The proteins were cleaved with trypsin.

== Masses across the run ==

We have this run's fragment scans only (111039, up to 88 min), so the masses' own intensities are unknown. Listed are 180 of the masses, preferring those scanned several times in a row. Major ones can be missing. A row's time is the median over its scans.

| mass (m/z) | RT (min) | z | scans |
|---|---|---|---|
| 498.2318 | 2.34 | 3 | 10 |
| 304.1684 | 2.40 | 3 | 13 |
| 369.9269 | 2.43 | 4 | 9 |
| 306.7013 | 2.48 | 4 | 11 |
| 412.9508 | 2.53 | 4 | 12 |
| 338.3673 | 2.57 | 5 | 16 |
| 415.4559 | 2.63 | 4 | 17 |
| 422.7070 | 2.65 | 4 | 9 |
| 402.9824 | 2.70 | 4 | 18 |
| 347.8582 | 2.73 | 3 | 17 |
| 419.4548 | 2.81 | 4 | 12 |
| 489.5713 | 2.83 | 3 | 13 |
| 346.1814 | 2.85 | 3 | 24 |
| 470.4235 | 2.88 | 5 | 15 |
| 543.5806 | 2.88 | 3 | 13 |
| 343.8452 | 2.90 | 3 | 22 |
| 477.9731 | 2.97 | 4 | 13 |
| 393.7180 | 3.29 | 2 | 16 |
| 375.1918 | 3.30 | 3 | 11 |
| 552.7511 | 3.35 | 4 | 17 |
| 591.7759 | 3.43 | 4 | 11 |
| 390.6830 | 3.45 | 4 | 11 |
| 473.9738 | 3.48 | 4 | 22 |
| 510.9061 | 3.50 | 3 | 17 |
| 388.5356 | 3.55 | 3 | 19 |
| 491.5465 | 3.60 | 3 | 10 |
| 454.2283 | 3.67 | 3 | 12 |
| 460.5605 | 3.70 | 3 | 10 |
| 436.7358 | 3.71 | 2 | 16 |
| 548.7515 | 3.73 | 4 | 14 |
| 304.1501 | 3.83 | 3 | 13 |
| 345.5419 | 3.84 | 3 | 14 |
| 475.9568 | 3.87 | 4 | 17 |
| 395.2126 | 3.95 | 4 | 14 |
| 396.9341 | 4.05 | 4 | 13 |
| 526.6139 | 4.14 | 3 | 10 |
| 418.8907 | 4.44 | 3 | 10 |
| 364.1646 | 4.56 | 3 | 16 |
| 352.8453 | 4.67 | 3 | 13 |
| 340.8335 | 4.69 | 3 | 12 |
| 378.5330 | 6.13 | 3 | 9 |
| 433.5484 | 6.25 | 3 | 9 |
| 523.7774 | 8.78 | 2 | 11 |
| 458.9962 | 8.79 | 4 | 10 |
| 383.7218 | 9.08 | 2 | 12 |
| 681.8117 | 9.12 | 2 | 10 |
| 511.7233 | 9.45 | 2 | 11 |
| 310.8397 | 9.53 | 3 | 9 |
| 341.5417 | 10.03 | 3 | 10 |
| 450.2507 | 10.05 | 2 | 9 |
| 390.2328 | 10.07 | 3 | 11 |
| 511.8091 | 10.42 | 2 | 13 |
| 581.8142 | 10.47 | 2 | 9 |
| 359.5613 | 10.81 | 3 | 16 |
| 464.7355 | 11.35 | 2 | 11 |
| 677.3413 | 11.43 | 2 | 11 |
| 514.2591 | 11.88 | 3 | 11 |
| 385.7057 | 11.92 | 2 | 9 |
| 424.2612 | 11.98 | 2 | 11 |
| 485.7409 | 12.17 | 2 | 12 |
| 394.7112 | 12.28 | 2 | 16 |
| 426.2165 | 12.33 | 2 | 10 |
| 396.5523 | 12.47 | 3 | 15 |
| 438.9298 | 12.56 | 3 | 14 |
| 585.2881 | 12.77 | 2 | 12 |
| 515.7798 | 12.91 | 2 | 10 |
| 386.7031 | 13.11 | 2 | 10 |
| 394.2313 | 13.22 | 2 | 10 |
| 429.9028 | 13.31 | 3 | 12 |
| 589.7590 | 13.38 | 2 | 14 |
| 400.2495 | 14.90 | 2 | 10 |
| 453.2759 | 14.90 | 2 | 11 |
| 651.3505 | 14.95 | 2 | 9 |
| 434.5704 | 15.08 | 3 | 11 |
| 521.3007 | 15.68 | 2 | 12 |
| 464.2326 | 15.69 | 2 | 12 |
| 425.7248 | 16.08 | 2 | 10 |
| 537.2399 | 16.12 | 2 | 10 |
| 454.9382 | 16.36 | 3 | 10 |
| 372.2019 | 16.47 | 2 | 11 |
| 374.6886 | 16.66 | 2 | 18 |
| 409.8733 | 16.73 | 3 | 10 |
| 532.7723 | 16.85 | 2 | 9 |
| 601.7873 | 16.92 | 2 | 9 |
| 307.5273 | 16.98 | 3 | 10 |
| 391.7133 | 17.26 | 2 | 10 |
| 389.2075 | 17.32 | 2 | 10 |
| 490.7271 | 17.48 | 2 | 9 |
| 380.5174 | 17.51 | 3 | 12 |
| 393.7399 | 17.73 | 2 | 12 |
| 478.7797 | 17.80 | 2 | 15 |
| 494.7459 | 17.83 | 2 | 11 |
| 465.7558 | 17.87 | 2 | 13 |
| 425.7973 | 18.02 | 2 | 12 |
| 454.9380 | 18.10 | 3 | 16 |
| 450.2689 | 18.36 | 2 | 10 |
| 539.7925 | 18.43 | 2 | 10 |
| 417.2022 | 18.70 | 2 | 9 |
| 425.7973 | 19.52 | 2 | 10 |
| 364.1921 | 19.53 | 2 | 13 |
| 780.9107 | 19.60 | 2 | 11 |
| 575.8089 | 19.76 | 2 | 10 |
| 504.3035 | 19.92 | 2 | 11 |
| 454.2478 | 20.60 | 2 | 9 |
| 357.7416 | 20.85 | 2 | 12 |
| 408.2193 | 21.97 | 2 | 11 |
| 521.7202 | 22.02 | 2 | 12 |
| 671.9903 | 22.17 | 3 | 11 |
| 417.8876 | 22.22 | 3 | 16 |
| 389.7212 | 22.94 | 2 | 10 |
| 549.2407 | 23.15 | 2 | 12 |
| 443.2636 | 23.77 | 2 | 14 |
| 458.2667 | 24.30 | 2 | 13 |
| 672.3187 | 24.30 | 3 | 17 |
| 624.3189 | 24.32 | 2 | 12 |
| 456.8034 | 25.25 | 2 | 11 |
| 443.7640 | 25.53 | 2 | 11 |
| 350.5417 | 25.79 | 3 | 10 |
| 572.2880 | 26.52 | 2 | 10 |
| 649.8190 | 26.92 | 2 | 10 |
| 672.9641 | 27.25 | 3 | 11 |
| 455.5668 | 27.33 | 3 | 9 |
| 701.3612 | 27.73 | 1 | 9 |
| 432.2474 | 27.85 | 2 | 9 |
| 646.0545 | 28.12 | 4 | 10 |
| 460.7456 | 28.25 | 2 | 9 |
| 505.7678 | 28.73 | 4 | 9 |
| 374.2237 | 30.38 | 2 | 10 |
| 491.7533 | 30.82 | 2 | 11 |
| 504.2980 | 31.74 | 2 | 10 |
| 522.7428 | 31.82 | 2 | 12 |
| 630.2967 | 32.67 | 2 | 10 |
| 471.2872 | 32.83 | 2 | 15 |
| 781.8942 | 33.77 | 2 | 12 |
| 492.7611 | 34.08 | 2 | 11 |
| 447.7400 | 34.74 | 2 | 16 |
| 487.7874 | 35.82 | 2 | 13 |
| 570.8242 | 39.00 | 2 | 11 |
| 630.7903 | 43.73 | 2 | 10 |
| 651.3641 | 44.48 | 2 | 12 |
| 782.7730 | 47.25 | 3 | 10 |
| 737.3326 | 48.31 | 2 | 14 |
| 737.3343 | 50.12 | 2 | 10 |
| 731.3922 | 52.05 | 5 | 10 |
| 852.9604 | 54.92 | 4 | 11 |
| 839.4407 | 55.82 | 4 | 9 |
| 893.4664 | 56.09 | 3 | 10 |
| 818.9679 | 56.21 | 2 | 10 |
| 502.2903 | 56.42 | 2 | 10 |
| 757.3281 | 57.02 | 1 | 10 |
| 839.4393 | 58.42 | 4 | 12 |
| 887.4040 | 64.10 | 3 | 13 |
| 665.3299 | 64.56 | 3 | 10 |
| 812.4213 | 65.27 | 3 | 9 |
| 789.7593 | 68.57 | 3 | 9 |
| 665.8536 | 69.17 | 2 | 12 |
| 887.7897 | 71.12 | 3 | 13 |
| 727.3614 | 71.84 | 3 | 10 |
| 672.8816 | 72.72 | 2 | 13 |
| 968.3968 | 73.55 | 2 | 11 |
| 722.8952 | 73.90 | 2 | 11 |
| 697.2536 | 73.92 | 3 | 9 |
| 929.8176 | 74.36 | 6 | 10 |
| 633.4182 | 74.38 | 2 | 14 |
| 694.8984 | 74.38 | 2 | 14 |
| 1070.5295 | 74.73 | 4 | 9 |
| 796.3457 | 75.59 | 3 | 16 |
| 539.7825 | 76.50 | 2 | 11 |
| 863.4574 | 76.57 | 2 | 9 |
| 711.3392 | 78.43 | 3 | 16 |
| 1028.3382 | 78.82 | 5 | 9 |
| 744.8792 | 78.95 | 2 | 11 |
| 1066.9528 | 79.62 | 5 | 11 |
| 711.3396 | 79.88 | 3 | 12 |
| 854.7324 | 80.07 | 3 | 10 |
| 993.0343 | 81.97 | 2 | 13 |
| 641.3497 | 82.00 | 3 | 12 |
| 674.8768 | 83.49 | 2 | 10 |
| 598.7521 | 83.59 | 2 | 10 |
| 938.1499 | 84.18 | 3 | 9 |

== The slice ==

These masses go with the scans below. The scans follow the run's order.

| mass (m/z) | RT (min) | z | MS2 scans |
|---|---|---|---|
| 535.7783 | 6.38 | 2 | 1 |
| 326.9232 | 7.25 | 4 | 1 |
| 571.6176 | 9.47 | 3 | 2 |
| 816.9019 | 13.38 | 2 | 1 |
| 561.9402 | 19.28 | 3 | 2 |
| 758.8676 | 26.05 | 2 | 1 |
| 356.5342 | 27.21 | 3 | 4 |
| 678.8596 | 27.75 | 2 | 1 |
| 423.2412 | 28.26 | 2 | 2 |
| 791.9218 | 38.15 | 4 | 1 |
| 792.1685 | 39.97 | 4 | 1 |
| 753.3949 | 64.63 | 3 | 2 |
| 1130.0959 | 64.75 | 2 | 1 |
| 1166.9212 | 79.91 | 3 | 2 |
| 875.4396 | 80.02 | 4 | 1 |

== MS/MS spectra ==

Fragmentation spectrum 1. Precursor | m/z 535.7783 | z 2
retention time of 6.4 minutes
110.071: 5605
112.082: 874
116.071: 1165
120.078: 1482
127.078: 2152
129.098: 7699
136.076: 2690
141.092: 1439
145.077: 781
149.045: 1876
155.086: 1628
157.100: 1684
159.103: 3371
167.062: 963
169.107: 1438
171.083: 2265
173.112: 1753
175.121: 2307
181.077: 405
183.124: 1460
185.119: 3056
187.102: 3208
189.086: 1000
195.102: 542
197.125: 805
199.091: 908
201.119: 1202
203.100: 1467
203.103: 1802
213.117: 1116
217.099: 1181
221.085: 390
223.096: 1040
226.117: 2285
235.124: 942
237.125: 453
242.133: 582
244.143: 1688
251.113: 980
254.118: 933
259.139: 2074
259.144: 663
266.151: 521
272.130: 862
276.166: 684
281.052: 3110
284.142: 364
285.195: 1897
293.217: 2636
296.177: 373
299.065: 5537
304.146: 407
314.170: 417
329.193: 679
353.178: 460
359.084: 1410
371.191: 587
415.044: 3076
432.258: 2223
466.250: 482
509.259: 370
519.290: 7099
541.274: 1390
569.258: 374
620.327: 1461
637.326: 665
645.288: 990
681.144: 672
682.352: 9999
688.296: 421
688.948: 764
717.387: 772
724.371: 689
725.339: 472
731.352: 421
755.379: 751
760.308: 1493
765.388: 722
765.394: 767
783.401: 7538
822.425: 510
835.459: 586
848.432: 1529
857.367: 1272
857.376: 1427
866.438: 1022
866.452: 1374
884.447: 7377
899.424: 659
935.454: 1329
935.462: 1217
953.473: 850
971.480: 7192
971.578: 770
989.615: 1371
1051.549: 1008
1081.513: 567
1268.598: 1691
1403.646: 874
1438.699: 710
Labelled peaks: 175.12 -> y1; 276.17 -> y2; 432.26 -> y4; 519.29 -> y5; 682.35 -> y6; 783.40 -> y7; 884.45 -> y8; 971.48 -> y9; 259.14 -> y2-17; 765.39 -> y7-18; 866.44 -> y8-18; 953.47 -> y9-18; 371.19 -> b4-18; 136.08 -> Y immonium
Peptide: VSTTYSGVTR, confident

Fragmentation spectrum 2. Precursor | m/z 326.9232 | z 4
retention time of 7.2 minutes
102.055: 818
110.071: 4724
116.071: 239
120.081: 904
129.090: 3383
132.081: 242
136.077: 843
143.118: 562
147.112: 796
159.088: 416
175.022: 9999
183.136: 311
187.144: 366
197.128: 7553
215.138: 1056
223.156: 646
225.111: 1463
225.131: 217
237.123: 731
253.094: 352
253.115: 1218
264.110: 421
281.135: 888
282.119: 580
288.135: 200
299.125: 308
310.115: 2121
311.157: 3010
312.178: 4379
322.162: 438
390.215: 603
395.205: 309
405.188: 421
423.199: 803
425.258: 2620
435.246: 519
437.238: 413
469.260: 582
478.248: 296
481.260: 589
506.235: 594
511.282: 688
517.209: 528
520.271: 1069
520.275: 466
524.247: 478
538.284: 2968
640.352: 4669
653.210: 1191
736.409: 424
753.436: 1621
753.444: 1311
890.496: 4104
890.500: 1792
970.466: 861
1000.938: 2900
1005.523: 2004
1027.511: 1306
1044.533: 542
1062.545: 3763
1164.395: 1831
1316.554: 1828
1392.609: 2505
Labelled peaks: 312.18 -> y2; 425.26 -> y3; 640.35 -> y5; 753.44 -> y6; 890.50 -> y7; 1005.52 -> y8; 1062.55 -> y9; 736.41 -> y6-17; 437.24 -> y7-17(2+); 1044.53 -> y9-18; 102.06 -> a1; 215.14 -> a2; 310.12 -> internal GDH; 423.20 -> internal LGDH; 110.07 -> H immonium
Peptide: ELGDHITNLHR, confident

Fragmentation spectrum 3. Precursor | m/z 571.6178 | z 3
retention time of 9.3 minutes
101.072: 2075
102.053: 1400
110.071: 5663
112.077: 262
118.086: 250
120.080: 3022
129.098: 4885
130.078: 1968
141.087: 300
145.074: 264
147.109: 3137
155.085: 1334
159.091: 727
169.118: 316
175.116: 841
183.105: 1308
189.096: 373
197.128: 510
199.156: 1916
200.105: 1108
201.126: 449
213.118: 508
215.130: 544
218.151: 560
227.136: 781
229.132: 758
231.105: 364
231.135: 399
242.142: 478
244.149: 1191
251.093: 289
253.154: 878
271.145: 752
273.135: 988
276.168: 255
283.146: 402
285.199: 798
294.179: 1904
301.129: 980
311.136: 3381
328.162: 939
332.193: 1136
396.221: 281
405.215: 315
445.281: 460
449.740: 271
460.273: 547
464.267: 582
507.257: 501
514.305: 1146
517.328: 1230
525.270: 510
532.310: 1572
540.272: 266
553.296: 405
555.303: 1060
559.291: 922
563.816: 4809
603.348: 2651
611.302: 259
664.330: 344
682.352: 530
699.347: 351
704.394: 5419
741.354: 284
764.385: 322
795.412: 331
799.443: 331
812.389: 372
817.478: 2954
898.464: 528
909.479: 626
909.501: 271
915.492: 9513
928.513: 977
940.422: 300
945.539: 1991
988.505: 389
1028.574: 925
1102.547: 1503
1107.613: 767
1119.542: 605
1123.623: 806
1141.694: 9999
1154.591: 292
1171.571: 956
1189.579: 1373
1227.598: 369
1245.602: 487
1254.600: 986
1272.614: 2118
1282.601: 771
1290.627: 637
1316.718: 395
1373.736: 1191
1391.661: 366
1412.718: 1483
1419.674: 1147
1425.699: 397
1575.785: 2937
Labelled peaks: 294.18 -> y2; 611.30 -> y5; 812.39 -> y7; 1412.72 -> y12; 1575.79 -> y13; 301.13 -> b2; 988.51 -> b8; 1102.55 -> b9; 1189.58 -> b10; 1290.63 -> b11; 1419.67 -> b12; 405.22 -> y3-18; 1171.57 -> b10-18; 1272.61 -> b11-18; 273.14 -> a2; 110.07 -> H immonium; 120.08 -> F immonium
Peptide: HYVRPTFSNSTEFK, confident

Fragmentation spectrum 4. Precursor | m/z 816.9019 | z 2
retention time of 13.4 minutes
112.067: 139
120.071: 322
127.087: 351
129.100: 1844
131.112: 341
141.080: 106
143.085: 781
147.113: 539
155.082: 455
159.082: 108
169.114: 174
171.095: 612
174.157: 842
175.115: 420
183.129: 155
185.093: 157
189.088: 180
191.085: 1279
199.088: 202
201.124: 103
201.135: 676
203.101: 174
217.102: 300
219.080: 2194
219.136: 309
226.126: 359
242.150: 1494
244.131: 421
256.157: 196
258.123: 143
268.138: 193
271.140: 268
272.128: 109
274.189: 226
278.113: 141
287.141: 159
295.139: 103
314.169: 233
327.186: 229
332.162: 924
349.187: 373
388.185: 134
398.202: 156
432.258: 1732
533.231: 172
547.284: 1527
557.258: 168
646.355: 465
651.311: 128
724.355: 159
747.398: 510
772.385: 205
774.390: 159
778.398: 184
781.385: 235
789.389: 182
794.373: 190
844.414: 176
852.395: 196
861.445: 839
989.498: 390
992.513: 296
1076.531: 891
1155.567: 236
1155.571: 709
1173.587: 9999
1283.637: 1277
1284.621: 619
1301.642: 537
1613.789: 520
Labelled peaks: 274.19 -> y2; 432.26 -> y4; 547.28 -> y5; 646.36 -> y6; 747.40 -> y7; 861.45 -> y8; 989.50 -> y9; 1076.53 -> y10; 1173.59 -> y11; 1301.64 -> y12; 219.08 -> b2; 332.16 -> b3; 844.41 -> y8-17; 1155.57 -> y11-18; 1283.64 -> y12-18; 1284.62 -> y12-17; 191.09 -> a2; 185.09 -> internal PS; 201.12 -> internal TV; 242.15 -> internal IQ
Peptide: SMIQPSQNTVN[Deamidated]GTVR, confident

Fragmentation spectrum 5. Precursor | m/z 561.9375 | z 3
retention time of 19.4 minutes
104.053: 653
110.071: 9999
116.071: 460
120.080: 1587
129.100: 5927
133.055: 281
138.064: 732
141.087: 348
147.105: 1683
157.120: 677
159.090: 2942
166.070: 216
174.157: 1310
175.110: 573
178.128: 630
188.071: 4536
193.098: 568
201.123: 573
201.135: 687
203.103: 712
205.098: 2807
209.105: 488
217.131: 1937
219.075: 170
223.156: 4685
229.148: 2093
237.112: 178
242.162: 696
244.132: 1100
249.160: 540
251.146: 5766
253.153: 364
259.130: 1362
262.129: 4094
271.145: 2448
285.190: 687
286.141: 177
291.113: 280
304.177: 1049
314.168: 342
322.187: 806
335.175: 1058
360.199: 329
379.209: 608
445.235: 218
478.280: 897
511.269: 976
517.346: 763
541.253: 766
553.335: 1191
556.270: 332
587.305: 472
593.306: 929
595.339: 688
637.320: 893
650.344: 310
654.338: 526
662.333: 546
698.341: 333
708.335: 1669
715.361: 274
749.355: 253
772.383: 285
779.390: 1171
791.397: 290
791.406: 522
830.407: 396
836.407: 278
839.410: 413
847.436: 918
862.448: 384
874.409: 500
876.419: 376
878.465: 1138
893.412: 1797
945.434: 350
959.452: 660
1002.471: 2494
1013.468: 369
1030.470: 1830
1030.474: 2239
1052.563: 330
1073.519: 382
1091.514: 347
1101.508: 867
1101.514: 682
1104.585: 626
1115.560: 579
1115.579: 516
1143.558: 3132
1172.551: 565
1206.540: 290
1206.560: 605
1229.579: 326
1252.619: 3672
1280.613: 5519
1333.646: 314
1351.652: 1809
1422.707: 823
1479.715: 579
Labelled peaks: 205.10 -> y1; 541.25 -> y5; 654.34 -> y6; 791.40 -> y7; 1091.51 -> y10; 1206.54 -> y11; 251.15 -> b2; 322.19 -> b3; 379.21 -> b4; 478.28 -> b5; 593.31 -> b6; 708.34 -> b7; 893.41 -> b9; 1030.47 -> b10; 1143.56 -> b11; 1280.61 -> b12; 1351.65 -> b13; 1422.71 -> b14; 1479.72 -> b15; 959.45 -> y9-17; 304.18 -> b3-18; 1333.65 -> b13-18; 223.16 -> a2; 1002.47 -> a10; 1115.56 -> a11; 1252.62 -> a12; 556.27 -> precursor-17(3+); 209.11 -> internal HA; 445.24 -> internal GHLH; 110.07 -> H immonium; 159.09 -> W immonium
Peptide: HLAGVDDQGHLHAAGW, confident

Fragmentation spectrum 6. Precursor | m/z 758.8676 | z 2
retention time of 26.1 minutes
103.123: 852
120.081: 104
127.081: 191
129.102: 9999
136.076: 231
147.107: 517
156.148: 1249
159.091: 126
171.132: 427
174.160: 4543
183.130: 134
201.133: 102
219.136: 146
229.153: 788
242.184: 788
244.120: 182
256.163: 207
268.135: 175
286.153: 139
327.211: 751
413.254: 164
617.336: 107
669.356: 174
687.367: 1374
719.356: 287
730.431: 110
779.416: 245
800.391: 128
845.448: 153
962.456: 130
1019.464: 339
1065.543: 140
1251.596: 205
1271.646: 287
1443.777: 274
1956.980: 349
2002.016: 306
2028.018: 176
Labelled peaks: 617.34 -> y5; 730.43 -> y6; 845.45 -> y7; 1065.54 -> y9; 136.08 -> Y immonium
Peptide: YTANGYDIQNLSR selected as M+2, possible; else YTAN[Deamidated]GYDIQNLSR selected as M+1, unlikely

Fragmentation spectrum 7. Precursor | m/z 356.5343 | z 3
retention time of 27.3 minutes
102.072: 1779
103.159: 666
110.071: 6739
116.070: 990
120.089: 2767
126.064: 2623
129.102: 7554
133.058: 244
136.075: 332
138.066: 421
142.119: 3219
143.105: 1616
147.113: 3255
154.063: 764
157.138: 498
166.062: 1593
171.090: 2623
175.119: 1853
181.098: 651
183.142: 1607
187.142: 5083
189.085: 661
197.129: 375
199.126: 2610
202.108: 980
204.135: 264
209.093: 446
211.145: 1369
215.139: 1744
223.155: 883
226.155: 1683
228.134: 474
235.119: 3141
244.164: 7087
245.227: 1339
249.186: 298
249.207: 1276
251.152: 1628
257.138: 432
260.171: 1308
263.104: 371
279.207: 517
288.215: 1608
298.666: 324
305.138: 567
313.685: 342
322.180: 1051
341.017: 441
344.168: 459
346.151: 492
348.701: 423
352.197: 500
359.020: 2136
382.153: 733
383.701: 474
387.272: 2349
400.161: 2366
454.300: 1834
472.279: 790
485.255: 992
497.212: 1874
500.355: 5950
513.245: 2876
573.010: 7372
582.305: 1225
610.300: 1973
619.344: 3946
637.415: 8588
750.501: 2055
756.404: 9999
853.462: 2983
Labelled peaks: 147.11 -> y1; 244.16 -> y2; 472.28 -> y4; 619.34 -> y5; 756.40 -> y6; 853.46 -> y7; 215.14 -> b2; 298.67 -> b5(2+); 129.10 -> y1-18; 226.16 -> y2-18; 197.13 -> b2-18; 187.14 -> a2; 400.16 -> internal HFD; 497.21 -> internal PHFD; 513.25 -> internal HFDL; 610.30 -> internal PHFDL; 110.07 -> H immonium
Peptide: LTPHFDLPK, confident

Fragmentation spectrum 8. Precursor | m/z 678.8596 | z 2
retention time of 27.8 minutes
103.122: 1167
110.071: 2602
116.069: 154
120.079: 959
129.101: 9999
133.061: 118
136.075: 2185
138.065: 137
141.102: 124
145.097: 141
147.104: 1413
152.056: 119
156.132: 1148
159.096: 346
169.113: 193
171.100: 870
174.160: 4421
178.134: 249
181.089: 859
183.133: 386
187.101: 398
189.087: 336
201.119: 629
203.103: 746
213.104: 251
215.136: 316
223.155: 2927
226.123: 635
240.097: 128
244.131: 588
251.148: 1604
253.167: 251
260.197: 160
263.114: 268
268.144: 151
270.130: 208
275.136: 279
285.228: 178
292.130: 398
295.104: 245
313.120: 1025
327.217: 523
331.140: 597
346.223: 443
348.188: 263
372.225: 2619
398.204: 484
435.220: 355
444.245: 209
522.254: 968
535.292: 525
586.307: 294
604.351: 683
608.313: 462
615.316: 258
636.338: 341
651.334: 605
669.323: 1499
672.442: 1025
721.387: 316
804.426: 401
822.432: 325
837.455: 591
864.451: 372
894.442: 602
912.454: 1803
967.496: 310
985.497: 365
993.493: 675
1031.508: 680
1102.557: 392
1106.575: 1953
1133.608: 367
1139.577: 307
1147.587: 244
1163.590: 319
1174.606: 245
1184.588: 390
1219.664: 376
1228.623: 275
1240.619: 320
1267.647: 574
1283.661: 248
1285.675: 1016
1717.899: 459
Labelled peaks: 372.23 -> y4; 535.29 -> y5; 636.34 -> y6; 864.45 -> y8; 993.49 -> y9; 1106.58 -> y10; 1219.66 -> y11; 251.15 -> b2; 608.31 -> b5; 721.39 -> b6; 822.43 -> b7; 985.50 -> b8; 1139.58 -> b10; 129.10 -> y1-18; 346.22 -> b3-18; 804.43 -> b7-18; 967.50 -> b8-18; 223.16 -> a2; 110.07 -> H immonium; 136.08 -> Y immonium
Peptide: HILEDITYPGAK, confident
Likely interfering peptide: ESNIELFSSNSK/2 at m/z 677.83, with 348.19 -> y3; 435.22 -> y4; 522.25 -> y5; 669.32 -> y6

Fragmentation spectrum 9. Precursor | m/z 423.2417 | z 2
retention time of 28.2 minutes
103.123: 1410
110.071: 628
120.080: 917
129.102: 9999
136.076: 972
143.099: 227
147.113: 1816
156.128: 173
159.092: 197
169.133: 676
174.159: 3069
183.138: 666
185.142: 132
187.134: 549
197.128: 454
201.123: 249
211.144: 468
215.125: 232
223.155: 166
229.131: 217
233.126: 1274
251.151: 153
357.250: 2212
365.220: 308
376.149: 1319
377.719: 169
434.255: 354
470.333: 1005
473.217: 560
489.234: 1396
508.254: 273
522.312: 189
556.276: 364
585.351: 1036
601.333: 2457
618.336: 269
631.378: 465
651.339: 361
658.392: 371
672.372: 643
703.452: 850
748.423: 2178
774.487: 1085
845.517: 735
Labelled peaks: 147.11 -> y1; 357.25 -> y3; 470.33 -> y4; 748.42 -> y6; 376.15 -> b3; 489.23 -> b4; 129.10 -> y1-18; 233.13 -> a2; 136.08 -> Y immonium
Peptide: PYDLPIK, confident

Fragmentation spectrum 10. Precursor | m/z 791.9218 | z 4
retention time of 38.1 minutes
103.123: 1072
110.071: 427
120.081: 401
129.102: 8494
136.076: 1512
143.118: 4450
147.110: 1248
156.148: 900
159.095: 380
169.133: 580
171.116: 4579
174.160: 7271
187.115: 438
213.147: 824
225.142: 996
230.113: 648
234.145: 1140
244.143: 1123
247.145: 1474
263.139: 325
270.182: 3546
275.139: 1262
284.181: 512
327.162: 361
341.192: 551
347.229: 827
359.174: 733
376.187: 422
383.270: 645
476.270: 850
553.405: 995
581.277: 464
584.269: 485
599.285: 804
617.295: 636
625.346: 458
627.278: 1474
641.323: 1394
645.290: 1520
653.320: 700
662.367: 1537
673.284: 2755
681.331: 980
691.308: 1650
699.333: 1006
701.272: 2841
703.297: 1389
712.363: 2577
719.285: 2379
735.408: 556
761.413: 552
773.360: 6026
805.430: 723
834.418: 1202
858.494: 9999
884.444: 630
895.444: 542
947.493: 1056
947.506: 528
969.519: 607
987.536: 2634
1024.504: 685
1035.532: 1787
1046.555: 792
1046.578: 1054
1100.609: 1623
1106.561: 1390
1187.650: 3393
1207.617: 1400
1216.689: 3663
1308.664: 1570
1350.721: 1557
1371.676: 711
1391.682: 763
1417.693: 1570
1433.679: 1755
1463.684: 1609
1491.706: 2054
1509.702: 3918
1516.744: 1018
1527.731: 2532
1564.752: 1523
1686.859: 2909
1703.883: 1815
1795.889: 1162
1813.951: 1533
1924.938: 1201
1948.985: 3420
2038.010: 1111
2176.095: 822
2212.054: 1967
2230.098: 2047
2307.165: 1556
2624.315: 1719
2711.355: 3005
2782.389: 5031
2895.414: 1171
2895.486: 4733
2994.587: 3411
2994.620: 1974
Labelled peaks: 147.11 -> y1; 234.15 -> y2; 347.23 -> y3; 476.27 -> y4; 662.37 -> y6; 858.49 -> y8; 987.54 -> y9; 1100.61 -> y10; 1187.65 -> y11; 1350.72 -> y12; 1948.99 -> y18; 2624.32 -> y24; 2711.36 -> y25; 2782.39 -> y26; 1391.68 -> y26(2+); 2895.49 -> y27; 2994.59 -> y28; 171.12 -> b2; 270.18 -> b3; 383.27 -> b4; 1216.69 -> b12; 1686.86 -> b17; 2307.17 -> b22; 129.10 -> y1-18; 969.52 -> y9-18; 1024.50 -> b20-17(2+); 143.12 -> a2; 110.07 -> H immonium; 136.08 -> Y immonium
Peptide: AVVLASHLGRPN[Deamidated]GSPNDKYSLEPVSVELSK, probable

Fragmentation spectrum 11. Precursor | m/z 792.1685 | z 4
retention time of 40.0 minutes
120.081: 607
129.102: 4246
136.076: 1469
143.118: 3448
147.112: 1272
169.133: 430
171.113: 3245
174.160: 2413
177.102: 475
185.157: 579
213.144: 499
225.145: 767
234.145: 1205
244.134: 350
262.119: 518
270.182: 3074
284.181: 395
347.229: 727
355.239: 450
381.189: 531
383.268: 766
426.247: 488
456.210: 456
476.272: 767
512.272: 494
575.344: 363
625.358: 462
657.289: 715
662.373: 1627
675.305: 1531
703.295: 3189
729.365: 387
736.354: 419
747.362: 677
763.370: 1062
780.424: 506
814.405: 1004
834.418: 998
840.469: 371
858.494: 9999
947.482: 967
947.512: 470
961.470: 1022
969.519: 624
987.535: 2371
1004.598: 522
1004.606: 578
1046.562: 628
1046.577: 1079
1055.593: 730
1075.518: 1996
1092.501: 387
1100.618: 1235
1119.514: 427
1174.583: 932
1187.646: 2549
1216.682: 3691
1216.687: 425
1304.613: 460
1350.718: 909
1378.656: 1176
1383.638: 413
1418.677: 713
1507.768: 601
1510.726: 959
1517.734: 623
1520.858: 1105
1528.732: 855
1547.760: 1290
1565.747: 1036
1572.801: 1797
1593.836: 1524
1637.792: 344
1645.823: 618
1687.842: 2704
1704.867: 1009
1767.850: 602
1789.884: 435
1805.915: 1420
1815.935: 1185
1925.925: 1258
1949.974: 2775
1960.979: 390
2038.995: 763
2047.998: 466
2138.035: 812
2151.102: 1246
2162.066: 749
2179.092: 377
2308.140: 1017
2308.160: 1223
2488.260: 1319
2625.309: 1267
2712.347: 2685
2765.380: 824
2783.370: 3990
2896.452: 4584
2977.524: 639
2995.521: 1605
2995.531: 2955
Labelled peaks: 147.11 -> y1; 234.15 -> y2; 347.23 -> y3; 476.27 -> y4; 575.34 -> y5; 662.37 -> y6; 858.49 -> y8; 987.54 -> y9; 1100.62 -> y10; 1187.65 -> y11; 1350.72 -> y12; 1593.84 -> y14; 171.11 -> b2; 270.18 -> b3; 383.27 -> b4; 1004.60 -> b10; 1216.68 -> b12; 129.10 -> y1-18; 969.52 -> y9-18; 2765.38 -> y26-17; 2977.52 -> y28-17; 1960.98 -> b19-17; 143.12 -> a2; 512.27 -> internal PVSVE; 625.36 -> internal PVSVEL; 136.08 -> Y immonium
Peptide: AVVLASHLGRPN[Deamidated]GSPNDKYSLEPVSVELSK selected as M+1, likely; else AVVLASHLGRPNGSPN[Deamidated]DKYSLEPVSVELSK selected as M+1, unlikely

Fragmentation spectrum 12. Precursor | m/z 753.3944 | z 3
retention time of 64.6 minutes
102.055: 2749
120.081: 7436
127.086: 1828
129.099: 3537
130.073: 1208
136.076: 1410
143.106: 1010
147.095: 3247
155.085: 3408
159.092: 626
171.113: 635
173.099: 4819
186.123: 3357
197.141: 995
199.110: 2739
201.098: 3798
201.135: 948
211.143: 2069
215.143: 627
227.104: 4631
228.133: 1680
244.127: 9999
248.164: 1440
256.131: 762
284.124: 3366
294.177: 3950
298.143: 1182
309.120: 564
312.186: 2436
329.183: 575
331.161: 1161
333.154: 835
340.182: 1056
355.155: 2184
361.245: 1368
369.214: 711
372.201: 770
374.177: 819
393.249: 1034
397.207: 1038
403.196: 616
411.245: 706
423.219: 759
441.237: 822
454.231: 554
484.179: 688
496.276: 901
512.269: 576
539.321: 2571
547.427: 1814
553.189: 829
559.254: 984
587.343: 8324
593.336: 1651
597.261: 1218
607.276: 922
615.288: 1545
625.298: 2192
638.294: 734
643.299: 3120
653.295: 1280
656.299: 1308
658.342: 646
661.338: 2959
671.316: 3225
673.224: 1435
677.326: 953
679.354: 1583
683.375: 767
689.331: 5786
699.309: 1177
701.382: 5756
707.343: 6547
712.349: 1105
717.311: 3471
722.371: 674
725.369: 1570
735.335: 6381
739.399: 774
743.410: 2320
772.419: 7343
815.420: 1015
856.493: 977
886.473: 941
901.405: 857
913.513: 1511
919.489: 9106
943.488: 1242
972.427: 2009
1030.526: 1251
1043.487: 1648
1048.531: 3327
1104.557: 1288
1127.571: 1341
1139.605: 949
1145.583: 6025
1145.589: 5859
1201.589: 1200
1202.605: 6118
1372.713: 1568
Labelled peaks: 248.16 -> y2; 361.25 -> y3; 587.34 -> y5; 294.18 -> y5(2+); 701.38 -> y6; 772.42 -> y7; 919.49 -> y8; 1048.53 -> y9; 1145.58 -> y10; 1202.61 -> y11; 658.34 -> y12(2+); 1372.71 -> y13; 298.14 -> b3; 512.27 -> b5; 739.40 -> b7; 886.47 -> b8; 943.49 -> b9; 683.38 -> y6-18; 1030.53 -> y9-18; 1127.57 -> y10-18; 815.42 -> y15-18(2+); 593.34 -> b6-18; 722.37 -> b7-17; 228.13 -> internal GLG; 284.12 -> internal GPE; 329.18 -> internal TVQ; 333.15 -> internal QFG; 397.21 -> internal LGPE; 441.24 -> internal EPLT; 454.23 -> internal NPEL; 539.32 -> internal PLTVQ; 559.25 -> internal PEFAN; 102.06 -> E immonium; 120.08 -> F immonium
Peptide: AEPLTVQFGLGPEFANPELTK, confident

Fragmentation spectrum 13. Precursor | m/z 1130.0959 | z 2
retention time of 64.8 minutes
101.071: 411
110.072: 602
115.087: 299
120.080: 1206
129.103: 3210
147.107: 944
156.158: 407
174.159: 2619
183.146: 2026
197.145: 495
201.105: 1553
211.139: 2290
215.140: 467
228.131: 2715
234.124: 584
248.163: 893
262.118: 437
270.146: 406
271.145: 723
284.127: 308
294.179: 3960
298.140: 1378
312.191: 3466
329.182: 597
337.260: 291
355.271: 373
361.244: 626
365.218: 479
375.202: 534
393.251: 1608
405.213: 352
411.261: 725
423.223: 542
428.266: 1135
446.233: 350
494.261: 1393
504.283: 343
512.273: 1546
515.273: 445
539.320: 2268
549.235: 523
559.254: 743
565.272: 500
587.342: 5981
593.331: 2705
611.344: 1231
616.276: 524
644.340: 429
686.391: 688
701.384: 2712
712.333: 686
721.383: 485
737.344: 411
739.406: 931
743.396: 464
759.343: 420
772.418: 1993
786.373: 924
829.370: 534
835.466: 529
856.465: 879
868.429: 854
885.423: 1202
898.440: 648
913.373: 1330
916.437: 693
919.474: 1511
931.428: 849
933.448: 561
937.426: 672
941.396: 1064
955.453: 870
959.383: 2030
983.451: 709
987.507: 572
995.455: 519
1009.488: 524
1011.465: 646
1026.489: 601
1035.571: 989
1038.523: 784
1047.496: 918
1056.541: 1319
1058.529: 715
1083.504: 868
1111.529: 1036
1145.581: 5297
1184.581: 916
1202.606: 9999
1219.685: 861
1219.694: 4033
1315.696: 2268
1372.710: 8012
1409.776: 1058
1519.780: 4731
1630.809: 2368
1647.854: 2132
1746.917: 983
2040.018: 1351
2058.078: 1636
Labelled peaks: 248.16 -> y2; 361.24 -> y3; 587.34 -> y5; 701.38 -> y6; 772.42 -> y7; 919.47 -> y8; 1145.58 -> y10; 1202.61 -> y11; 1315.70 -> y12; 1372.71 -> y13; 1519.78 -> y14; 1647.85 -> y15; 1746.92 -> y16; 2058.08 -> y19; 298.14 -> b3; 512.27 -> b5; 611.34 -> b6; 739.41 -> b7; 129.10 -> y1-18; 1184.58 -> y11-18; 1630.81 -> y15-17; 494.26 -> b5-18; 593.33 -> b6-18; 721.38 -> b7-18; 270.15 -> a3; 215.14 -> internal LT; 284.13 -> internal GPE; 312.19 -> internal PLT; 329.18 -> internal TVQ; 375.20 -> internal VQF; 411.26 -> internal PLTV; 539.32 -> internal PLTVQ; 559.25 -> internal PEFAN; 686.39 -> internal PLTVQF; 101.07 -> Q immonium; 120.08 -> F immonium
Peptide: AEPLTVQFGLGPEFANPELTK selected as M+1, confident

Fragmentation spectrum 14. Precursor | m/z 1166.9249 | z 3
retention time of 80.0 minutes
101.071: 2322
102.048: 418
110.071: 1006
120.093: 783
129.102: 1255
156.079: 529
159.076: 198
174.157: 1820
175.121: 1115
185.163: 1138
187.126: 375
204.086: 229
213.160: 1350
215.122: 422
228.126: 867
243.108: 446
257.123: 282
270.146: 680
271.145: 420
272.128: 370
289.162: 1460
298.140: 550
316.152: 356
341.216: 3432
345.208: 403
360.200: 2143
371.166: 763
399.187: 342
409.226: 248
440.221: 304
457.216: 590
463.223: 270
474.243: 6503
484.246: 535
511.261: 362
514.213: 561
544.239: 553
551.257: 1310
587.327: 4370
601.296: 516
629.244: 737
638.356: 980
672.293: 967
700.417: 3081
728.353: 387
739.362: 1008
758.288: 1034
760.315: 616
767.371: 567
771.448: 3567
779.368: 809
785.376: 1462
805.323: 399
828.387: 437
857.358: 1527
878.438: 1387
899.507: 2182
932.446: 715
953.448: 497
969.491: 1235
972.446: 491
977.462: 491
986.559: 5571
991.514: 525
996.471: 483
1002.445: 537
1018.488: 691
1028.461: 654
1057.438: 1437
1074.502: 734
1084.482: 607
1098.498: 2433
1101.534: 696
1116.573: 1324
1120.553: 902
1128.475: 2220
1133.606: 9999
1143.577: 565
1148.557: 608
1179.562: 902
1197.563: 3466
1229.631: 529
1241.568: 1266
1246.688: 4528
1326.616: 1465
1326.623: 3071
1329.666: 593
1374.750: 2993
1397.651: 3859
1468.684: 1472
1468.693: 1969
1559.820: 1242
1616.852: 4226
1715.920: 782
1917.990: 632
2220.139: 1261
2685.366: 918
Labelled peaks: 175.12 -> y1; 289.16 -> y2; 360.20 -> y3; 474.24 -> y4; 587.33 -> y5; 700.42 -> y6; 771.45 -> y7; 899.51 -> y8; 1133.61 -> y10; 1246.69 -> y11; 1374.75 -> y12; 1559.82 -> y14; 1616.85 -> y15; 1715.92 -> y16; 1917.99 -> y18; 213.16 -> b2; 341.22 -> b3; 638.36 -> b6; 1098.50 -> b10; 1197.56 -> b11; 1326.62 -> b12; 1397.65 -> b13; 1468.68 -> b14; 457.22 -> y4-17; 1116.57 -> y10-17; 1179.56 -> b11-18; 185.16 -> a2; 243.11 -> internal GGQ; 257.12 -> internal QQ; 298.14 -> internal PEA; 316.15 -> internal ISD; 371.17 -> internal GGQQ; 399.19 -> internal PEAT; 514.21 -> internal PEATD; 629.24 -> internal PEATDD; 101.07 -> Q immonium
Peptide: IVQPEATDDEVEAAISDVGGQQIFSQALLNANR, probable

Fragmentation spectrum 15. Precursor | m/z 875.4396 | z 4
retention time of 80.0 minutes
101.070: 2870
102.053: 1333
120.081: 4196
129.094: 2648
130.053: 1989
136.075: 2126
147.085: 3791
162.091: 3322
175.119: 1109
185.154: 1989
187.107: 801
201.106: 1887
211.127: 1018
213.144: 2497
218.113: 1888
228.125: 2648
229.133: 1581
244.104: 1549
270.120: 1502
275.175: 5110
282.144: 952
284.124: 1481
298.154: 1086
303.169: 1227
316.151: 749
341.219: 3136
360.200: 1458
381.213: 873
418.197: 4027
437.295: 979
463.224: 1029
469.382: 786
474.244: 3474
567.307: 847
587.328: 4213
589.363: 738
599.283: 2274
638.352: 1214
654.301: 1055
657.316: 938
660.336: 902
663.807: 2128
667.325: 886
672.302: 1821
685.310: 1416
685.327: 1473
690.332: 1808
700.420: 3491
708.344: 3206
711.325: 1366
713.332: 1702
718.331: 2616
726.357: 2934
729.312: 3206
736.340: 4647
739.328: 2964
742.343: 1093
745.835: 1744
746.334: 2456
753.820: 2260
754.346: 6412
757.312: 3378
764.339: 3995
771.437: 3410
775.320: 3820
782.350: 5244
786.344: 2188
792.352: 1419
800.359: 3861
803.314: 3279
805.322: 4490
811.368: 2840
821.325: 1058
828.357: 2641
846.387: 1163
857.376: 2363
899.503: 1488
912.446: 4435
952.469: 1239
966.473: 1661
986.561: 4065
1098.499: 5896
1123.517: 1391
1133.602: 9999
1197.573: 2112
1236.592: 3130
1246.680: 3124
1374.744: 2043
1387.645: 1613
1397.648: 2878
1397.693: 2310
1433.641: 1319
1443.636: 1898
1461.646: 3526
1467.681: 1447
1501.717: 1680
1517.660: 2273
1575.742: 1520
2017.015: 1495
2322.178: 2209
Same neutral mass as scan 14, in a different charge state and at about the same time. Shared peaks include that scan's y4, y5, y6, y7, y8, y10, y11 and y12.
Labelled peaks: 175.12 -> y1; 360.20 -> y3; 474.24 -> y4; 587.33 -> y5; 700.42 -> y6; 771.44 -> y7; 899.50 -> y8; 1133.60 -> y10; 1246.68 -> y11; 1374.74 -> y12; 341.22 -> b3; 567.31 -> b5; 638.35 -> b6; 1098.50 -> b10; 1197.57 -> b11; 1397.65 -> b13; 316.15 -> internal ISD; 101.07 -> Q immonium; 120.08 -> F immonium
Peptide: IVQPEATDDEVEAAISDVGGQQIFSQALLNANR, confident

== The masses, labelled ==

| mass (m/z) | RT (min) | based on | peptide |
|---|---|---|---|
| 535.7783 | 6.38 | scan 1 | VSTTYSGVTR |
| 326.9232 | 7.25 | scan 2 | ELGDHITNLHR |
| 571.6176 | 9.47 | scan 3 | HYVRPTFSNSTEFK |
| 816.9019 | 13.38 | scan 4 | SMIQPSQNTVN[Deamidated]GTVR |
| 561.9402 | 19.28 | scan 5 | HLAGVDDQGHLHAAGW |
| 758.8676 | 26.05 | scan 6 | YTANGYDIQNLSR selected as M+2 (uncertain) |
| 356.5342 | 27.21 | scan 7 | LTPHFDLPK |
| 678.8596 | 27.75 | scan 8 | HILEDITYPGAK |
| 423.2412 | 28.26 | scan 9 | PYDLPIK |
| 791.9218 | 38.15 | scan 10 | AVVLASHLGRPN[Deamidated]GSPNDKYSLEPVSVELSK |
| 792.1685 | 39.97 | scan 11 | AVVLASHLGRPN[Deamidated]GSPNDKYSLEPVSVELSK selected as M+1 (uncertain) |
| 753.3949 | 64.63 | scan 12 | AEPLTVQFGLGPEFANPELTK |
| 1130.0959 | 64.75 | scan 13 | AEPLTVQFGLGPEFANPELTK selected as M+1 |
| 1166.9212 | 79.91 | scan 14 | IVQPEATDDEVEAAISDVGGQQIFSQALLNANR |
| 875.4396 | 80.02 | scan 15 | IVQPEATDDEVEAAISDVGGQQIFSQALLNANR |